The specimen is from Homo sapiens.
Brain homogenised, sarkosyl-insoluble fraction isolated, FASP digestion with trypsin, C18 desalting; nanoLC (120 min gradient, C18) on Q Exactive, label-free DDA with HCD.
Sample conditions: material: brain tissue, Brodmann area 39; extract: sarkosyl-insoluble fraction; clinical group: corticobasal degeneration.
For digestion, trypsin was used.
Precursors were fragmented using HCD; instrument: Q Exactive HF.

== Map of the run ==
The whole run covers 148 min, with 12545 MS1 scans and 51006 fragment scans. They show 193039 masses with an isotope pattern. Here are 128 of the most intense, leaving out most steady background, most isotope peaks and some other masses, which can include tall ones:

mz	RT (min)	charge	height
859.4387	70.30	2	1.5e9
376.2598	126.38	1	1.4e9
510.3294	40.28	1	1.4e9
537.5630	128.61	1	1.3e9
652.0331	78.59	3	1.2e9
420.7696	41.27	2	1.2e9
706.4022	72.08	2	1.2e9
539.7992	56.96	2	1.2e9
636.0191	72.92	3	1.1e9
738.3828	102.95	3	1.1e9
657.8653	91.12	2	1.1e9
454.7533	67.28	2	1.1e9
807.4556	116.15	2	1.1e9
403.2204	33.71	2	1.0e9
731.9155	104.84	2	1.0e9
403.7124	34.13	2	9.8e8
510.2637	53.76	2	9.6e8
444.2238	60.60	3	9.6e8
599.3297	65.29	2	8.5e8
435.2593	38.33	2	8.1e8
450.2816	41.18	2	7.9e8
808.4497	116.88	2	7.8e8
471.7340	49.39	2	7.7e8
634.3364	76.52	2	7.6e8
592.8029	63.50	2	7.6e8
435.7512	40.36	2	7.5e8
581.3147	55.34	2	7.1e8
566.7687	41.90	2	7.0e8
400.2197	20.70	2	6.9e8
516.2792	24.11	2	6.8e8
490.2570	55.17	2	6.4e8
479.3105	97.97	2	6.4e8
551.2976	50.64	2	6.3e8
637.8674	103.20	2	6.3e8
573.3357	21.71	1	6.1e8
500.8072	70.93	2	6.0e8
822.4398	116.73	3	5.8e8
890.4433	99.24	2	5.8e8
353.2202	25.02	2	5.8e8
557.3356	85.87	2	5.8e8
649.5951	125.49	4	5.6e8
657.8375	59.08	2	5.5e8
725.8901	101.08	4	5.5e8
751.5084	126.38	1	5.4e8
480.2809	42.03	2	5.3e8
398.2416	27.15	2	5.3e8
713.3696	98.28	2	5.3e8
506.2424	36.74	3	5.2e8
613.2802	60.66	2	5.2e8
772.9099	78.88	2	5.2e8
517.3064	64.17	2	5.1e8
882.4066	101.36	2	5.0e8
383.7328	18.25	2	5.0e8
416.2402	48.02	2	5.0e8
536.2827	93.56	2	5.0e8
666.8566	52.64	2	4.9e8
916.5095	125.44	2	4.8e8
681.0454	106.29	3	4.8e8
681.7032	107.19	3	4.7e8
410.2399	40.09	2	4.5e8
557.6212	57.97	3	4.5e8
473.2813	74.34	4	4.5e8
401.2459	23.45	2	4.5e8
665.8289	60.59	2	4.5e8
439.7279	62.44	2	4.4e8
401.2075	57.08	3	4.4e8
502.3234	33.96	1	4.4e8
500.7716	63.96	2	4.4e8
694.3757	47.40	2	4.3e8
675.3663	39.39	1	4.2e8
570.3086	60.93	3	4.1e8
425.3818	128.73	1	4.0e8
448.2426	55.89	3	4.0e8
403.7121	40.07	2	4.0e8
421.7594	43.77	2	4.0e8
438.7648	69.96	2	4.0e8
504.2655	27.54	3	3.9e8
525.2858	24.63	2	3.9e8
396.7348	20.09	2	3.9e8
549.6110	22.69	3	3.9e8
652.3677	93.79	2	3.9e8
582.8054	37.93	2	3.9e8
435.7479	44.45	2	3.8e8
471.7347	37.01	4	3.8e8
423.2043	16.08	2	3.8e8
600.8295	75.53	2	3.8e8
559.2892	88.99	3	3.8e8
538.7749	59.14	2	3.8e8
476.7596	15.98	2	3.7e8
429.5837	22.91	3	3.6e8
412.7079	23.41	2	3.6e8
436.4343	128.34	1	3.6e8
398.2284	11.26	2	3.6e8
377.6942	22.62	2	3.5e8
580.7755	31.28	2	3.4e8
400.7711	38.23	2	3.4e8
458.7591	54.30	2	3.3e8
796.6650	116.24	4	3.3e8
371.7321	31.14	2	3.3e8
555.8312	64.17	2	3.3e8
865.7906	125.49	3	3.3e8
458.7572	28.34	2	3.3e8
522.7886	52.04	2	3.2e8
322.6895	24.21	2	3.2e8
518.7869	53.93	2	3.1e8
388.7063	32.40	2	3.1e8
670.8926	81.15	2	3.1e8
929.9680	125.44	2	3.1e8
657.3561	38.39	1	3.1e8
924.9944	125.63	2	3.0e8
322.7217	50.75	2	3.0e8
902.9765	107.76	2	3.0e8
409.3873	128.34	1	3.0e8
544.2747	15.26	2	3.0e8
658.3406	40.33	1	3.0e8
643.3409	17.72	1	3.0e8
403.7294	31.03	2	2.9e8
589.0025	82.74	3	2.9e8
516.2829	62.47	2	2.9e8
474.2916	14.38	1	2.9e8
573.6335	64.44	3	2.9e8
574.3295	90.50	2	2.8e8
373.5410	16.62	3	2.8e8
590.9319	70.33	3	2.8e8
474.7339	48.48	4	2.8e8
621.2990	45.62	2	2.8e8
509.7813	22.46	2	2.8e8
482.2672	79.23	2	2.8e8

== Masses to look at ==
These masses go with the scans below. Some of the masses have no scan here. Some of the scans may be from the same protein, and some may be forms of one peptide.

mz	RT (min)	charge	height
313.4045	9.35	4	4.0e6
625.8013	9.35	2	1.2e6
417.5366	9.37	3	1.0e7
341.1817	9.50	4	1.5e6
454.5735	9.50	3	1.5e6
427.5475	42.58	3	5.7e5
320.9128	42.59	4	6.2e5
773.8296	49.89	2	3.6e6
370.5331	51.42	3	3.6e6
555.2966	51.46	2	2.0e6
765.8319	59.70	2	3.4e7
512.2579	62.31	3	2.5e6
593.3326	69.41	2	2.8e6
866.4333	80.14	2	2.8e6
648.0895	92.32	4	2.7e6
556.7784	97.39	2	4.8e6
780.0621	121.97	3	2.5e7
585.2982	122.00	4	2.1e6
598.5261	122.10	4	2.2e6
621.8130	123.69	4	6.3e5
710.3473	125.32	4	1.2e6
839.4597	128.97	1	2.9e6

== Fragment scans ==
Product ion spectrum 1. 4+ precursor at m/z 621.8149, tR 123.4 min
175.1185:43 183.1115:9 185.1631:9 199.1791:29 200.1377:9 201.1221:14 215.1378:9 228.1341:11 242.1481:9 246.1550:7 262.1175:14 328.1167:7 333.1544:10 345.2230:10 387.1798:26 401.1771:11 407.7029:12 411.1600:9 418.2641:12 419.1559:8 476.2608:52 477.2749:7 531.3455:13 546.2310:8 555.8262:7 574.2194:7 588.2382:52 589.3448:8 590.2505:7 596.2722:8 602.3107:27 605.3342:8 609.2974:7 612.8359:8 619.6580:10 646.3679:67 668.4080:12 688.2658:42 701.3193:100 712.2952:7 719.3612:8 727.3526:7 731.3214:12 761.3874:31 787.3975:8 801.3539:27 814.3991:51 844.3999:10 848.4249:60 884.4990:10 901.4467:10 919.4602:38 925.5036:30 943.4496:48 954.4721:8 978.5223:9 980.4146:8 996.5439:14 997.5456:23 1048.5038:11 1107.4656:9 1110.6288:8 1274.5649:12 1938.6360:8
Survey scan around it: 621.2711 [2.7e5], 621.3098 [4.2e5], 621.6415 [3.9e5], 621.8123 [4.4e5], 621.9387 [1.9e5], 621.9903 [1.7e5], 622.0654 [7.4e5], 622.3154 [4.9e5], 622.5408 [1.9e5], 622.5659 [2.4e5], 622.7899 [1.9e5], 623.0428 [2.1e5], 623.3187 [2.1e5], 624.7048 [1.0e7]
Interpreted peaks:
- y4, 418.2641
- y5 +L, 531.3455
- y6 +H, 668.4080
- y8 +EQ, 925.5036
- y9 +A, 996.5439
- y20+++, 761.3874
- b4, 411.1600
- b5 +Y, 574.2194
- b6 +N, 688.2658
- b7 +L, 801.3539
- b7++, 401.1771
- y4-NH3++, 201.1221
- y9-H2O, 978.5223
- a5, 546.2310
Sequence: SN[Deamidated]AHYNLQNAFNLAEQHLGLTK, 85%; another sequence or form, 15%

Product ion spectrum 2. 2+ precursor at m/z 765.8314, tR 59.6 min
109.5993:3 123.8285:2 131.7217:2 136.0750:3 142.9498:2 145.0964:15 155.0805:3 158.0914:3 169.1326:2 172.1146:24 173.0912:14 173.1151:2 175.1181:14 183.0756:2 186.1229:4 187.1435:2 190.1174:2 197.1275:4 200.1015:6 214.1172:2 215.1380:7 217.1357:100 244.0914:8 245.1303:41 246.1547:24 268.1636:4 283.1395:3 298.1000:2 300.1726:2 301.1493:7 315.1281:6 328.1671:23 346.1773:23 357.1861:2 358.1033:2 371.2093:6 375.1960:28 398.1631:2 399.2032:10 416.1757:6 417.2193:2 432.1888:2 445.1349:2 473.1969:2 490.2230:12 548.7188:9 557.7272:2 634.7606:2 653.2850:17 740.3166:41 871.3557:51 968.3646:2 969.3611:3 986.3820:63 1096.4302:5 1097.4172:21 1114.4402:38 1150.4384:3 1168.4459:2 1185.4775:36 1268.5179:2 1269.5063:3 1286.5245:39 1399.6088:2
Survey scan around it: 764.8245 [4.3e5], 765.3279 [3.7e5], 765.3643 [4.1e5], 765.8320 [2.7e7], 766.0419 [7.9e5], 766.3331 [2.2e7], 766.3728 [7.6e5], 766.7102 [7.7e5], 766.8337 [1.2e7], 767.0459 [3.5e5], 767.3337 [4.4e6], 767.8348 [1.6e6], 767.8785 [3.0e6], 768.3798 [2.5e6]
Interpreted peaks:
- y1 +R, 175.1181
- y2 +A, 246.1547
- y3 +E, 375.1960
- y4 +D, 490.2230
- y5 +Y, 653.2850
- y6 +S, 740.3166
- y7 +M, 871.3557
- y8 +D, 986.3820
- y9 +Q, 1114.4402
- y9++, 557.7272
- y10 +A, 1185.4775
- y11 +T, 1286.5245
- y12 +L, 1399.6088
- b2 +ML, 245.1303
- b3 +T, 346.1773
- y1-NH3, 158.0914
- y3-H2O, 357.1861
- y4-NH3, 473.1969
- y8-H2O, 968.3646
- y8-NH3, 969.3611
- y9-H2O, 1096.4302
- y9-NH3, 1097.4172
- y9-H2O++, 548.7188
- y10-NH3, 1168.4459
- y11-H2O, 1268.5179
- y11-NH3, 1269.5063
- y11-H2O++, 634.7606
- b3-H2O, 328.1671
- b4-H2O, 399.2032
- a2, 217.1357
- TA-CO internal, 145.0964
- TA-H2O internal, 155.0805
- TA internal, 173.0912
- LT-CO internal, 187.1435
- LT-H2O internal, 197.1275
- AQ internal, 200.1015
- LT internal, 215.1380
- QD internal, 244.0914
- TAQ-H2O internal, 283.1395
- TAQ internal, 301.1493
- AQD internal, 315.1281
- TAQD internal, 416.1757
- Y immonium, 136.0750
Sequence: MLTAQDMSYDEAR, 99%

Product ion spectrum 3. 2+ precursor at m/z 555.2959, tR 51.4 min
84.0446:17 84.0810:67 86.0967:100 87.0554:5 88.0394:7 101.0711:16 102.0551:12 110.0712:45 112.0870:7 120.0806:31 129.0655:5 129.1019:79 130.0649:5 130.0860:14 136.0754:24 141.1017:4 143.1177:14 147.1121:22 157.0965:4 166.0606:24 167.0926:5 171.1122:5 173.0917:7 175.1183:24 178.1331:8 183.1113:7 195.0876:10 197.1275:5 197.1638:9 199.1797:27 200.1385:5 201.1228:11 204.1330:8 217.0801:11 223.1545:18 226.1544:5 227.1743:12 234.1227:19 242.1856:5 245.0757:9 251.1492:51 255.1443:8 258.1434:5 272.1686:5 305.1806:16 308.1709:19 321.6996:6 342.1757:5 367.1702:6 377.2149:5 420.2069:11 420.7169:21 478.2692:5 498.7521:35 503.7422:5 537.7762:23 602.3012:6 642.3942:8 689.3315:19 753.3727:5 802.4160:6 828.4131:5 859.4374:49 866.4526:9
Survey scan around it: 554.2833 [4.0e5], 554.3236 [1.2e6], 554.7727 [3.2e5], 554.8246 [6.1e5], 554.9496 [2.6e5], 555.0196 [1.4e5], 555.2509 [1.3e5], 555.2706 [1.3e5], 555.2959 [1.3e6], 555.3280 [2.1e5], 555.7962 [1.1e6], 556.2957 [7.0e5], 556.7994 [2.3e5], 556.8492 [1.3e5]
Interpreted peaks:
- y1 +R, 175.1183
- y2 +P, 272.1686
- y5 +GWS, 602.3012
- y6 +S, 689.3315
- y7 +I, 802.4160
- y8 +G, 859.4374
- y9++ +H, 498.7521
- b2 +LH, 251.1492
- b3 +G, 308.1709
- y2-NH3, 255.1443
- y3-NH3, 342.1757
- a2, 223.1545
- GIS internal, 258.1434
- L/I immonium, 86.0967
- H immonium, 110.0712
- R-NH3 immonium, 112.0870
Sequence: LHGISGWSPR, 99%

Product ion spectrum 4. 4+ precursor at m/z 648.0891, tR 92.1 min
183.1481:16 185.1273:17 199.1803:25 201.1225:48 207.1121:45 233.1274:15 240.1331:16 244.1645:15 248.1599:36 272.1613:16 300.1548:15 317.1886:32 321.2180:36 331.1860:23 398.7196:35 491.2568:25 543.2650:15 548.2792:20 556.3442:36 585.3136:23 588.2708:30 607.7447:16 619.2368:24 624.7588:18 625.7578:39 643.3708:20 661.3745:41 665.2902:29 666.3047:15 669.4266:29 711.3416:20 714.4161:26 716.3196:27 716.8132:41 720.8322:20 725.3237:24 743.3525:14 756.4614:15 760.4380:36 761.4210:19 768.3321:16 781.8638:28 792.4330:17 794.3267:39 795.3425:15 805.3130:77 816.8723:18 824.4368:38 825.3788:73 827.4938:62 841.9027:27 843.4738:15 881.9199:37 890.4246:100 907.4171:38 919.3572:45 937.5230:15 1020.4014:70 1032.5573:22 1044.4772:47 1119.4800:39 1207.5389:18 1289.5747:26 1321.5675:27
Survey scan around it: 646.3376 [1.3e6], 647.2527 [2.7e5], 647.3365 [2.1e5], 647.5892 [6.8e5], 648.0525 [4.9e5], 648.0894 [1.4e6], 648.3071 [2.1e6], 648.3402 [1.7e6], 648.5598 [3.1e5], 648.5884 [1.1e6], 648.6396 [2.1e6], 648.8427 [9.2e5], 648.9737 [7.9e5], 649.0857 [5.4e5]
Interpreted peaks:
- y2 +TK, 248.1599
- y5 +C[Propionamide]NE, 665.2902
- y6 +E, 794.3267
- y7 +L, 907.4171
- y8 +H, 1044.4772
- y9 +Y, 1207.5389
- y11++ +QN, 725.3237
- y12++ +I, 781.8638
- y13++ +S, 825.3788
- y14++ +L, 881.9199
- b5, 556.3442
- b6 +L, 669.4266
- b7 +S, 756.4614
- b8 +A, 827.4938
- y11-H2O++, 716.3196
- y11-NH3++, 716.8132
- y13-NH3++, 816.8723
- LSA internal, 272.1613
- DAL internal, 300.1548
Sequence: KKDALLSALSIQNYHLEC[Propionamide]NETK, 99%

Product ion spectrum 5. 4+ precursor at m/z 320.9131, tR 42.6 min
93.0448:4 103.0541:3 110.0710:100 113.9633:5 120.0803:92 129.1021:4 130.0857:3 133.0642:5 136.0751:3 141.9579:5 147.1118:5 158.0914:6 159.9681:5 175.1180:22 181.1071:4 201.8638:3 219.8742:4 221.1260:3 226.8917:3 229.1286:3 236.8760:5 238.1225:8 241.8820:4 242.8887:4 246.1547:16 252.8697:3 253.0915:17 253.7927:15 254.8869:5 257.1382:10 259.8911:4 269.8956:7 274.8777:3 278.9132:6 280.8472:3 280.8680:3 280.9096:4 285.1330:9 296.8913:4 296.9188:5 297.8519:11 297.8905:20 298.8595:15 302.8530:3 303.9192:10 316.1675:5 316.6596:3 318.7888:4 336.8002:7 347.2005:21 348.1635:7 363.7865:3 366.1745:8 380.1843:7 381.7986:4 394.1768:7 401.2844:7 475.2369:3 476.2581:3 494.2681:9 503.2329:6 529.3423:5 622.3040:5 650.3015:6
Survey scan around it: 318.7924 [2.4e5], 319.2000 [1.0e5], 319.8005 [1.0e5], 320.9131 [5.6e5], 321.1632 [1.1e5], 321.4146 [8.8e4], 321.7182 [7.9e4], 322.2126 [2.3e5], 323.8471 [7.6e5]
Interpreted peaks:
- y1 +R, 175.1180
- y2 +A, 246.1547
- y3 +T, 347.2005
- y4 +F, 494.2681
- y5++ +H, 316.1675
- b2 +HD, 253.0915
- b3 +L, 366.1745
- b4 +H, 503.2329
- b5 +F, 650.3015
- y1-NH3, 158.0914
- y2-NH3, 229.1286
- y4-H2O, 476.2581
- b3-H2O, 348.1635
- a4, 475.2369
- a5, 622.3040
- HF-CO internal, 257.1382
- HF internal, 285.1330
- H immonium, 110.0710
- F immonium, 120.0803
Sequence: HDLHFHFTAR, 99%

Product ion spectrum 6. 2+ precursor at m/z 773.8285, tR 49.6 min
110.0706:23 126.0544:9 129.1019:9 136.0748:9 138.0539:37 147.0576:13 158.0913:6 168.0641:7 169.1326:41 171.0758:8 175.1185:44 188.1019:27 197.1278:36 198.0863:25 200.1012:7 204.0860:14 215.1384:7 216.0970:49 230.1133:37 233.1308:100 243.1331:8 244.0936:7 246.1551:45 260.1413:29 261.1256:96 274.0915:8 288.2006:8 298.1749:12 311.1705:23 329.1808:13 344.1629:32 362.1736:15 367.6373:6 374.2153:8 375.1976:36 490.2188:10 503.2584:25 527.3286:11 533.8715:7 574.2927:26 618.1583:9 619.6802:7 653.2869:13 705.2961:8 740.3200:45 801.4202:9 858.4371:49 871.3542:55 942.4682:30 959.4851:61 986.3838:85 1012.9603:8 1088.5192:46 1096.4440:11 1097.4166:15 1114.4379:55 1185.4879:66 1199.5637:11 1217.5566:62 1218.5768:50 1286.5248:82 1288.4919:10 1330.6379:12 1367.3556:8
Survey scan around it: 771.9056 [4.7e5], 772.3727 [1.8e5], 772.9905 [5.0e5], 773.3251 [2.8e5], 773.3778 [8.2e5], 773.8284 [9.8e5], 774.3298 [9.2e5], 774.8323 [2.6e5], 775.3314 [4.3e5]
Compared with scan 2, this peptide measures about 15.99 Da heavier. Recurring here: scan 2's y4, y5, y6, y7, y8, y9, y10 and y11. Moved by the same mass: scan 2's b2 to 261.1256, b3 to 362.1736.
Interpreted peaks:
- y1 +R, 175.1185
- y2 +A, 246.1551
- y3 +E, 375.1976
- y4 +D, 490.2188
- y5 +Y, 653.2869
- y6 +S, 740.3200
- y7 +M, 871.3542
- y8 +D, 986.3838
- y9 +Q, 1114.4379
- y10 +A, 1185.4879
- y11 +T, 1286.5248
- b2 +M[Oxidation]L, 261.1256
- b3 +T, 362.1736
- y1-NH3, 158.0913
- y9-NH3, 1097.4166
- b2-CH4SO, 197.1278
- b3-CH4SO, 298.1749
- b3-H2O, 344.1629
- a2, 233.1308
- AQ internal, 200.1012
- LT internal, 215.1384
- QD-CO internal, 216.0970
- QD internal, 244.0936
- Y immonium, 136.0748
Sequence: M[Oxidation]LTAQDMSYDEAR, 99%

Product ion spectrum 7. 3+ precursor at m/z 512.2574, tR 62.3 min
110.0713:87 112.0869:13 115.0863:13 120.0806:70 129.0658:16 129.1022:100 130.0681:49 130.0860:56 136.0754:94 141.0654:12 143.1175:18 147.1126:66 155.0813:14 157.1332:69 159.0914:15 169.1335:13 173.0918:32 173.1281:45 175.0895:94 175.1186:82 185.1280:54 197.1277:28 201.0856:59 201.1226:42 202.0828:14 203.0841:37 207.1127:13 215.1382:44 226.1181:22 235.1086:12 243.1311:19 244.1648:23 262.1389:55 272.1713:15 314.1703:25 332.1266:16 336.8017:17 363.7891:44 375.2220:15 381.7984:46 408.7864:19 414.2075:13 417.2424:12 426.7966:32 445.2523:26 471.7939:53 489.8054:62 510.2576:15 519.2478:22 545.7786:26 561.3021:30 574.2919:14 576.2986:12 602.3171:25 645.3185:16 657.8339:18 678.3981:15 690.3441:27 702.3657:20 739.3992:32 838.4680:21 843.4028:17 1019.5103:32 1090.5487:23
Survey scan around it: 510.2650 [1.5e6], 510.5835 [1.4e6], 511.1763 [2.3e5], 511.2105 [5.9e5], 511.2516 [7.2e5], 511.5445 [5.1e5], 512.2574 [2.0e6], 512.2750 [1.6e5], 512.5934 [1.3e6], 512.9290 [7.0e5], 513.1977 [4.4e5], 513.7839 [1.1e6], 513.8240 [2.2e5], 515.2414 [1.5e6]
Interpreted peaks:
- y1 +K, 147.1126
- y2 +D, 262.1389
- y3 +L, 375.2220
- y4 +W, 561.3021
- y5 +E, 690.3441
- y8 +SNK, 1019.5103
- y8++, 510.2576
- y9 +A, 1090.5487
- y9++, 545.7786
- y10++ +L, 602.3171
- y12++ +AE, 702.3657
- b2 +MA, 203.0841
- b3 +E, 332.1266
- y1-H2O, 129.1022
- y1-NH3, 130.0860
- y11-H2O++, 657.8339
- b8-H2O++, 414.2075
- a2, 175.0895
- AEL internal, 314.1703
- W immonium, 159.0914
Sequence: MAELASNKEWLDK, 99%

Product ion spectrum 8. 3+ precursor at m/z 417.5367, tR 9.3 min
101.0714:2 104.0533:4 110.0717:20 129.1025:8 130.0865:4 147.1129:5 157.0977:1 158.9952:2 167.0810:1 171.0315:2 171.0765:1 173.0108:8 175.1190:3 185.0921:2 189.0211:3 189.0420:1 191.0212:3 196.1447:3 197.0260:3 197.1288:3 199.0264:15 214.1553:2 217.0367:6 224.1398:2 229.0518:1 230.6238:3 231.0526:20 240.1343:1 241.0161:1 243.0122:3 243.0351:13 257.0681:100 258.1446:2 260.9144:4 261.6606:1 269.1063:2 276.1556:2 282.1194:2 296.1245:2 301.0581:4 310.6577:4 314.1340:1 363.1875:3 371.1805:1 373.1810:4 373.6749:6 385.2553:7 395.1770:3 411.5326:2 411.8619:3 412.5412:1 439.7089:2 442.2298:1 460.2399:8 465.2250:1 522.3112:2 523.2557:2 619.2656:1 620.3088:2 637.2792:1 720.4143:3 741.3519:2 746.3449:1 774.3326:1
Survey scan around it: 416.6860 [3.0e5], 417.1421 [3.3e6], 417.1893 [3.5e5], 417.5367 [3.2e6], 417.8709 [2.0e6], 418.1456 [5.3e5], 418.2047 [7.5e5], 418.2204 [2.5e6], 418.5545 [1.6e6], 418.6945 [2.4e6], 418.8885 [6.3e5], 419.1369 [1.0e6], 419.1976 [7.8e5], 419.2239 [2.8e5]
Interpreted peaks:
- y1 +K, 147.1129
- y2 +E, 276.1556
- y3 +S, 363.1875
- y4 +P, 460.2399
- y4++, 230.6238
- y7 +SGH, 741.3519
- y7++, 371.1805
- y8++ +H, 439.7089
- y1-H2O, 129.1025
- y1-NH3, 130.0865
- y2-H2O, 258.1446
- y4-H2O, 442.2298
- b2-H2O, 224.1398
- b6-NH3, 637.2792
- b7-NH3, 774.3326
- a1, 101.0714
- a2, 214.1553
- precursor-H2O+++, 411.5326
- precursor-NH3+++, 411.8619
- HSG internal, 282.1194
- PSE-H2O internal, 296.1245
- PSE internal, 314.1340
- M immonium, 104.0533
- H immonium, 110.0717
Sequence: QLMHSGHPSEK, 99%

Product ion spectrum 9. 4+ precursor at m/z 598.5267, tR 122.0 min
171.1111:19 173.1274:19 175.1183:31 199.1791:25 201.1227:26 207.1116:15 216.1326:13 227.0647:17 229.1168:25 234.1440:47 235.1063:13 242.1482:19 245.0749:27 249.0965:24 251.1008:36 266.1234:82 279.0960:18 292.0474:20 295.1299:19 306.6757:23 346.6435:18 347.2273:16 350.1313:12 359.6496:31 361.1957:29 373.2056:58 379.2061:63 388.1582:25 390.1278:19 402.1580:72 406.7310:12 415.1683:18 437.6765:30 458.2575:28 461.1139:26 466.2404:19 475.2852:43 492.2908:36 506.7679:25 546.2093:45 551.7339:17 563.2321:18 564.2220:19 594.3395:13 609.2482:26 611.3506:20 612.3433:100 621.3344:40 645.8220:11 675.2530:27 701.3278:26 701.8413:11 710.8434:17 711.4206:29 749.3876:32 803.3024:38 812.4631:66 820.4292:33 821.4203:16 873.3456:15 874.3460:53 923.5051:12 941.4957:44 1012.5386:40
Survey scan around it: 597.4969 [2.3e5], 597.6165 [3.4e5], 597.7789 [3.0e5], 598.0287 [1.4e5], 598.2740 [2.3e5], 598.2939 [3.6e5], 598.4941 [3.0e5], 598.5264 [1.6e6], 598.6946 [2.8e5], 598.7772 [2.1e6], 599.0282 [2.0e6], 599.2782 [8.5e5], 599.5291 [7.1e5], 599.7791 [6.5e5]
Interpreted peaks: no ion series assigned
Sequence: unassigned

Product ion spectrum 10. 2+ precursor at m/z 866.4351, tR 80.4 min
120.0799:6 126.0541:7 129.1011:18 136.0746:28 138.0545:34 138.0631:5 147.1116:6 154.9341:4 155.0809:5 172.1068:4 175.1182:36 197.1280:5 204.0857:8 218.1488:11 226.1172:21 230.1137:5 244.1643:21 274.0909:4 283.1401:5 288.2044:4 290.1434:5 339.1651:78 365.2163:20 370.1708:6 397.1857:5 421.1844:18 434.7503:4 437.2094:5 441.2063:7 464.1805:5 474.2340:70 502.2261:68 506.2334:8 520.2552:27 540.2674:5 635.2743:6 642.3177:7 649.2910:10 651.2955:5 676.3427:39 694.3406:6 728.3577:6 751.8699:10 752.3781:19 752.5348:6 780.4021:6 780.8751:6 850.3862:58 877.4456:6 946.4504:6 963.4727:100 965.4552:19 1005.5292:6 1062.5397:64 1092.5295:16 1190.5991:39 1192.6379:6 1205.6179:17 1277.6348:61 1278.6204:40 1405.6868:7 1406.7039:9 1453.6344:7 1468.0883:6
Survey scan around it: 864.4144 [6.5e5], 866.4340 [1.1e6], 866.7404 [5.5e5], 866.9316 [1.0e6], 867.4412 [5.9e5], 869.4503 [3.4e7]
Interpreted peaks:
- y1 +R, 175.1182
- y2 +D, 290.1434
- y3 +M, 421.1844
- y4 +V, 520.2552
- y6 +GV, 676.3427
- y7 +C[Propionamide], 850.3862
- y8 +L, 963.4727
- y9 +V, 1062.5397
- y10 +Q, 1190.5991
- y11 +S, 1277.6348
- y12 +Q, 1405.6868
- y13++ +P, 751.8699
- b3 +TAG, 230.1137
- y8-NH3, 946.4504
- y12-H2O++, 694.3406
- b2-H2O, 155.0809
- b5-H2O, 437.2094
- PQ internal, 226.1172
- GPQ internal, 283.1401
- GPQS internal, 370.1708
- PQSQ internal, 441.2063
Sequence: TAGPQSQVLC[Propionamide]GVVMDR, 90%

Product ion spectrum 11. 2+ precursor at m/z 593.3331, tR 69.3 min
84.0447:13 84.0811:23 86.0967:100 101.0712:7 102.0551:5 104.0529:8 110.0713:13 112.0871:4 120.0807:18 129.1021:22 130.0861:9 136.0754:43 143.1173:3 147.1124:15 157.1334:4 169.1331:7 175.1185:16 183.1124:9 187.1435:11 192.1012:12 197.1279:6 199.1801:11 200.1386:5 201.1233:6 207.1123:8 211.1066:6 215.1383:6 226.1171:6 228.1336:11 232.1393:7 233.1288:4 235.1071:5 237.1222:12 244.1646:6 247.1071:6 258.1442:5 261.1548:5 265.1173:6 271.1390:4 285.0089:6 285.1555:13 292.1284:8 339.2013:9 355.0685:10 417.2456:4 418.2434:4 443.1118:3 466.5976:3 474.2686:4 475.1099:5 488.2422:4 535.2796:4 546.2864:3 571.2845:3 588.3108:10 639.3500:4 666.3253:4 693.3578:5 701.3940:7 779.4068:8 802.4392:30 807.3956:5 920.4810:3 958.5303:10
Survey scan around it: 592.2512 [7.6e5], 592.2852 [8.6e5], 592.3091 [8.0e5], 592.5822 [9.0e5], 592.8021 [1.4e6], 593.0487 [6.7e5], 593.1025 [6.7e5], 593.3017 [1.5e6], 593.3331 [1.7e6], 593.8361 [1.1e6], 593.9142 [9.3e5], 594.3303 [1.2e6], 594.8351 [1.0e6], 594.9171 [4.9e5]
Interpreted peaks:
- y1 +R, 175.1185
- y2 +G, 232.1393
- y4 +LE, 474.2686
- y5 +N, 588.3108
- y6 +L, 701.3940
- y7 +T, 802.4392
- y9 +GV, 958.5303
- b2 +LN, 228.1336
- b3 +G, 285.1555
- y5-NH3, 571.2845
- b2-NH3, 211.1066
- a2, 200.1386
- GVT internal, 258.1442
- NGV internal, 271.1390
- E-H2O immonium, 84.0447
- L/I immonium, 86.0967
- E immonium, 102.0551
- R-NH3 immonium, 112.0871
Sequence: LNGVTLNLEGR, 99%
Another precursor seems to contribute: YTLNFEAAQK/2 at m/z 592.80, with y1 147.1124, b2 265.1173, y4 417.2456, y5 546.2864, y6 693.3578, y7 807.3956, y8 920.4810

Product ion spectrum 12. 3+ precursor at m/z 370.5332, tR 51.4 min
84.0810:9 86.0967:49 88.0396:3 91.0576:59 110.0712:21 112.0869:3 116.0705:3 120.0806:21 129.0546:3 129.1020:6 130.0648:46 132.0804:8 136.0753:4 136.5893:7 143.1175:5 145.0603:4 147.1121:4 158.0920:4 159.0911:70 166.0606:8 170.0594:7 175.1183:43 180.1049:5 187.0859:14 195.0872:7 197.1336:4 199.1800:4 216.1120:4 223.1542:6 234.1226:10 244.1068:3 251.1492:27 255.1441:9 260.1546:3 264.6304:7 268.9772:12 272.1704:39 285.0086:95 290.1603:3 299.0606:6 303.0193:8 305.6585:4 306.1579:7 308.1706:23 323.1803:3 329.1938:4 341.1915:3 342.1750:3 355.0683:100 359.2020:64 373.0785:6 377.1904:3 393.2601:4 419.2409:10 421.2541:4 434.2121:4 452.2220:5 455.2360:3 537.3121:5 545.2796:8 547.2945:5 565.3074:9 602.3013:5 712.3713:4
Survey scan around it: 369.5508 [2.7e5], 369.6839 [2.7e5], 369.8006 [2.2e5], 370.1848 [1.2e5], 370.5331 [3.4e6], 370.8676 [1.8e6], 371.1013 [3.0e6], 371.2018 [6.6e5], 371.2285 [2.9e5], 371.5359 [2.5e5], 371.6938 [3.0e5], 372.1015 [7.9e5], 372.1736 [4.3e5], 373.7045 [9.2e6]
Same neutral mass as scan 3, at another charge and at about the same time. Shared peaks include scan 3's b2, b3, y1, y2 and y5.
Interpreted peaks:
- y1 +R, 175.1183
- y2 +P, 272.1704
- y2++, 136.5893
- y3 +S, 359.2020
- y3++, 180.1049
- y4 +W, 545.2796
- y5 +G, 602.3013
- b2 +LH, 251.1492
- b3 +G, 308.1706
- b4 +I, 421.2541
- b6 +SG, 565.3074
- y1-NH3, 158.0920
- y2-NH3, 255.1441
- y3-H2O, 341.1915
- y3-NH3, 342.1750
- y4-NH3++, 264.6304
- b3-H2O, 290.1603
- b6-H2O, 547.2945
- a2, 223.1542
- a4, 393.2601
- a6, 537.3121
- SG internal, 145.0603
- HG internal, 195.0872
- GW-CO internal, 216.1120
- GW internal, 244.1068
- L/I immonium, 86.0967
- H immonium, 110.0712
- R-NH3 immonium, 112.0869
- W immonium, 159.0911
Sequence: LHGISGWSPR, 99%

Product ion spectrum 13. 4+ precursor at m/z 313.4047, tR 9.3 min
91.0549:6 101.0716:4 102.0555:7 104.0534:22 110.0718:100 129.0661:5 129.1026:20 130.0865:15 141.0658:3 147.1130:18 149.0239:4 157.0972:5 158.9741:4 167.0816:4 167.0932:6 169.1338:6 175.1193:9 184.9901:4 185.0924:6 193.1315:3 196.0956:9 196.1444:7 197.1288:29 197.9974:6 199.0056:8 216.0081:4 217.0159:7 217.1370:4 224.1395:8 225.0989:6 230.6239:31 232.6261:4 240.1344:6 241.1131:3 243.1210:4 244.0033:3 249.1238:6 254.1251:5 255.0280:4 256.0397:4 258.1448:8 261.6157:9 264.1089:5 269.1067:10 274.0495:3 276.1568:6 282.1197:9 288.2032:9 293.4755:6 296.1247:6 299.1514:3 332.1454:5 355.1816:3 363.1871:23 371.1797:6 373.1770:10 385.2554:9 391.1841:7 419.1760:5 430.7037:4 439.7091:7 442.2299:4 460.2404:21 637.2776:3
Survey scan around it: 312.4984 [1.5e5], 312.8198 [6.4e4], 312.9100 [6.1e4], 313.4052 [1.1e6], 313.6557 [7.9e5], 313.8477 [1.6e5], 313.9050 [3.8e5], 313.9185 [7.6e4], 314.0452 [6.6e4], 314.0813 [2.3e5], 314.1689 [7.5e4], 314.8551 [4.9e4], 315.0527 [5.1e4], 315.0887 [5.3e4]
Same neutral mass as scan 8, at another charge and at about the same time. Recurring here: that scan's y1, y2, y3, y4, y4++, y7++ and y8++.
Interpreted peaks:
- y1 +K, 147.1130
- y2 +E, 276.1568
- y3 +S, 363.1871
- y4 +P, 460.2404
- y4++, 230.6239
- y5++ +H, 299.1514
- y7++ +SG, 371.1797
- y8++ +H, 439.7091
- y8+++, 293.4755
- y1-H2O, 129.1026
- y1-NH3, 130.0865
- y2-H2O, 258.1448
- y4-H2O, 442.2299
- y8-H2O++, 430.7037
- b2-H2O, 224.1395
- b3-H2O, 355.1816
- b6-NH3, 637.2776
- a1, 101.0716
- PS-CO internal, 157.0972
- PS-H2O internal, 167.0816
- PS internal, 185.0924
- HS internal, 225.0989
- MH-CO internal, 241.1131
- HSG-H2O internal, 264.1089
- MH internal, 269.1067
- HSG internal, 282.1197
- HSGH internal, 419.1760
- E immonium, 102.0555
- M immonium, 104.0534
- H immonium, 110.0718
Sequence: QLMHSGHPSEK, 99%

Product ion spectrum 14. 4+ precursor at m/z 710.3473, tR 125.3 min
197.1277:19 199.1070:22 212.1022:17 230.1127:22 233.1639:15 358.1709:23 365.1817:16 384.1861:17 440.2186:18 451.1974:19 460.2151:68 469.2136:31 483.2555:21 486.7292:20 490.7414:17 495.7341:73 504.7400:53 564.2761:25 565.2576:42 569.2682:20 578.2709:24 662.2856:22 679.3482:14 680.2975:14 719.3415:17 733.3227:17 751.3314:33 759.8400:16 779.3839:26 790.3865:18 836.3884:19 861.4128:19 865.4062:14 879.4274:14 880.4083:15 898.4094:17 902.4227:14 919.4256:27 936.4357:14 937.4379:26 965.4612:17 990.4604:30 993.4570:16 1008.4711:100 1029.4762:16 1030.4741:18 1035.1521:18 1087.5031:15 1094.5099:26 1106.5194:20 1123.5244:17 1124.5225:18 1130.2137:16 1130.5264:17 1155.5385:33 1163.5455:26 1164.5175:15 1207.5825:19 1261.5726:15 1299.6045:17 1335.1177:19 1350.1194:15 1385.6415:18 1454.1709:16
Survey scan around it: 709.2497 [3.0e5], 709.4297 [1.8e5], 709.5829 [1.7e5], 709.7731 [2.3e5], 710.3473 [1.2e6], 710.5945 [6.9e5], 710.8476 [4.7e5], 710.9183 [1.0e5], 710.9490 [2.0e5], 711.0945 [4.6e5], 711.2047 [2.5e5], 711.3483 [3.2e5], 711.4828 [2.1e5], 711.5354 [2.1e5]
Interpreted peaks:
- y2 +W[Dioxidation]K, 365.1817
- y4 +AE, 565.2576
- y6 +TI, 779.3839
- y10, 1123.5244
- y14++, 759.8400
- y17++ +ELI, 937.4379
- y21++, 1155.5385
- b9, 965.4612
- b10 +E, 1094.5099
- b11 +L, 1207.5825
- b20++, 1030.4741
- y10-NH3, 1106.5194
- y12-H2O, 1299.6045
- y14-NH3++, 751.3314
- y10 13C, 1124.5225
Sequence: VDTVNHLADELINSGHSDAATIAEW[Dioxidation]K, 40%; another sequence or form, 60%

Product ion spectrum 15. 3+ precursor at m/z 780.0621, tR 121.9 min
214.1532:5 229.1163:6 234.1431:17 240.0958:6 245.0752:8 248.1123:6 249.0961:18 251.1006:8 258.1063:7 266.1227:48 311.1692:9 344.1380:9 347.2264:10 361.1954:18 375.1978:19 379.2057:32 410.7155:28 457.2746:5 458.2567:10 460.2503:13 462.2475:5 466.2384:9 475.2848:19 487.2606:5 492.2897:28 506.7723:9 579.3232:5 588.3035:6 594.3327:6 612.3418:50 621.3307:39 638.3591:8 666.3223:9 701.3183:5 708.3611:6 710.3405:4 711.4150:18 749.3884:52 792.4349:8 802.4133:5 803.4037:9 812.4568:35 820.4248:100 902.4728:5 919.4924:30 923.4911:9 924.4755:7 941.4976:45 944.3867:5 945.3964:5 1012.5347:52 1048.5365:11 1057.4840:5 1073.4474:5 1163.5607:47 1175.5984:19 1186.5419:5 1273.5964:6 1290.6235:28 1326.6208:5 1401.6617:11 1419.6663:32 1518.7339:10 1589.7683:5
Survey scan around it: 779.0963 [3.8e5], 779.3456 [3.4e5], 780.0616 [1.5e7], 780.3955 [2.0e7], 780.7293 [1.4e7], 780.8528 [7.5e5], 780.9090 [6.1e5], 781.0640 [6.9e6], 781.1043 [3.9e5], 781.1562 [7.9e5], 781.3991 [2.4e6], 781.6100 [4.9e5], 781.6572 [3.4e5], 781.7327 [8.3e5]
Interpreted peaks:
- y2 +SK, 234.1431
- y3 +L, 347.2264
- y4 +Q, 475.2848
- y5 +H, 612.3418
- y6 +V, 711.4150
- y7 +T, 812.4568
- y8 +E, 941.4976
- y9 +A, 1012.5347
- y9++, 506.7723
- y10 +Y, 1175.5984
- y10++, 588.3035
- y11 +D, 1290.6235
- y12 +E, 1419.6663
- y12++, 710.3405
- y13 +V, 1518.7339
- y14 +A, 1589.7683
- b2 +HQ, 266.1227
- b3 +I, 379.2057
- b4 +L, 492.2897
- b5 +E, 621.3307
- b5++, 311.1692
- b6 +Q, 749.3884
- b6++, 375.1978
- b7 +A, 820.4248
- b7++, 410.7155
- b8 +V, 919.4924
- b8++, 460.2503
- b9 +E, 1048.5365
- b10 +D, 1163.5607
- b11 +Y, 1326.6208
- y4-H2O, 457.2746
- y4-NH3, 458.2567
- y5-H2O, 594.3327
- y8-H2O, 923.4911
- y8-NH3, 924.4755
- y8-H2O++, 462.2475
- y11-NH3, 1273.5964
- y12-H2O, 1401.6617
- b2-H2O, 248.1123
- b2-NH3, 249.0961
- b3-H2O, 361.1954
- b7-H2O, 802.4133
- b7-NH3, 803.4037
- b8-NH3, 902.4728
- a7, 792.4349
- VE internal, 229.1163
- EQ-H2O internal, 240.0958
- ED internal, 245.0752
- EQ internal, 258.1063
- TVHQ internal, 466.2384
Sequence: HQILEQAVEDYAETVHQLSK, 99%

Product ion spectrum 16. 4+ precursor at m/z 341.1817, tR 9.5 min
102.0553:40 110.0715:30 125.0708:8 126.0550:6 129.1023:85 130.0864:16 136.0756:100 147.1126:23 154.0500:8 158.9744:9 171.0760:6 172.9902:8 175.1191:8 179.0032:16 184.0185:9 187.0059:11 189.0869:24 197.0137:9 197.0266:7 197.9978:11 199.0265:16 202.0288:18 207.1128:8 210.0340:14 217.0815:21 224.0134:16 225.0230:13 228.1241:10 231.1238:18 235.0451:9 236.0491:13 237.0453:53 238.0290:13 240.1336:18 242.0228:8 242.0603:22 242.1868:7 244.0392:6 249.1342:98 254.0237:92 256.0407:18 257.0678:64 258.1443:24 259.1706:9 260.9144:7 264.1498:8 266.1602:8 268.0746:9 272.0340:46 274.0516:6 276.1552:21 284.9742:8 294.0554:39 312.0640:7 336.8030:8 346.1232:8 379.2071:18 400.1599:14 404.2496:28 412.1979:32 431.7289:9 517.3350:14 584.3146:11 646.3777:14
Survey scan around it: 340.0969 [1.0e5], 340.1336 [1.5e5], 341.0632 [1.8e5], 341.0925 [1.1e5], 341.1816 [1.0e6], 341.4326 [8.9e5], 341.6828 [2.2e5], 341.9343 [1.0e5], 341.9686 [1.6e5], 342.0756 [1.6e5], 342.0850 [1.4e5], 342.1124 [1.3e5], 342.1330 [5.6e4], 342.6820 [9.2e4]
Interpreted peaks:
- y1 +K, 147.1126
- y2 +E, 276.1552
- y3 +K, 404.2496
- y4 +I, 517.3350
- y4++, 259.1706
- y5 +E, 646.3777
- y7++ +SE, 431.7289
- b2 +KH, 266.1602
- y1-H2O, 129.1023
- y1-NH3, 130.0864
- y2-H2O, 258.1443
- y6-H2O++, 379.2071
- b2-NH3, 249.1342
- b2-NH3++, 125.0708
- b3-NH3, 412.1979
- SEE internal, 346.1232
- E immonium, 102.0553
- H immonium, 110.0715
- Y immonium, 136.0756
Sequence: KHYASEEIKEK, 99%

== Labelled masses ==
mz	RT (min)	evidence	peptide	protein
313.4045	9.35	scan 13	QLMHSGHPSEK	SPTBN1
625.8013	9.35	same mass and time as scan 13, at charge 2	QLMHSGHPSEK	SPTBN1
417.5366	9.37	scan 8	QLMHSGHPSEK	SPTBN1
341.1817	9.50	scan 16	KHYASEEIKEK	SPTBN1
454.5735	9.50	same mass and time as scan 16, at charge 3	KHYASEEIKEK	SPTBN1
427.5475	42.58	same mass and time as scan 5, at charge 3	HDLHFHFTAR	CNTNAP1
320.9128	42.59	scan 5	HDLHFHFTAR	CNTNAP1
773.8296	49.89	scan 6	M[Oxidation]LTAQDMSYDEAR	SPTBN1
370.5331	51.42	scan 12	LHGISGWSPR	CNTNAP1
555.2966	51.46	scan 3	LHGISGWSPR	CNTNAP1
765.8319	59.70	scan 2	MLTAQDMSYDEAR	SPTBN1
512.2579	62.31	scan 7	MAELASNKEWLDK	SPTBN1
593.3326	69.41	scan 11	LNGVTLNLEGR	CNTNAP1
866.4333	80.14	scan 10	TAGPQSQVLC[Propionamide]GVVMDR	ADD1
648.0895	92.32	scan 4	KKDALLSALSIQNYHLEC[Propionamide]NETK	SPTBN1
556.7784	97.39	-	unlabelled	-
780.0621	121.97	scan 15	HQILEQAVEDYAETVHQLSK	SPTBN1
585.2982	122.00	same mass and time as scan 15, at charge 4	HQILEQAVEDYAETVHQLSK	SPTBN1
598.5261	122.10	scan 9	unlabelled	-
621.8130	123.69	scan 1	SN[Deamidated]AHYNLQNAFNLAEQHLGLTK	SPTBN1
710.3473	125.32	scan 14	VDTVNHLADELINSGHSDAATIAEW[Dioxidation]K (only a guess)	SPTBN1, if the peptide is right
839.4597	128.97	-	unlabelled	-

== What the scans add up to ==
- Scans 1, 2, 4, 6, 7, 8, 13, 15 and 16: 7 peptides of Spectrin beta chain, non-erythrocytic 1 (SPTBN1, Q01082). These scans cover residues 228-249, 914-924, 947-968, 1295-1307, 1320-1332, 1634-1653 and 1981-1991 of its 2364 residues. Scan 14 may belong here too.
- Scans 3, 5, 11 and 12: 3 peptides of Contactin-associated protein 1 (CNTNAP1, P78357). These scans cover residues 55-64, 135-144 and 936-946 of its 1384 residues.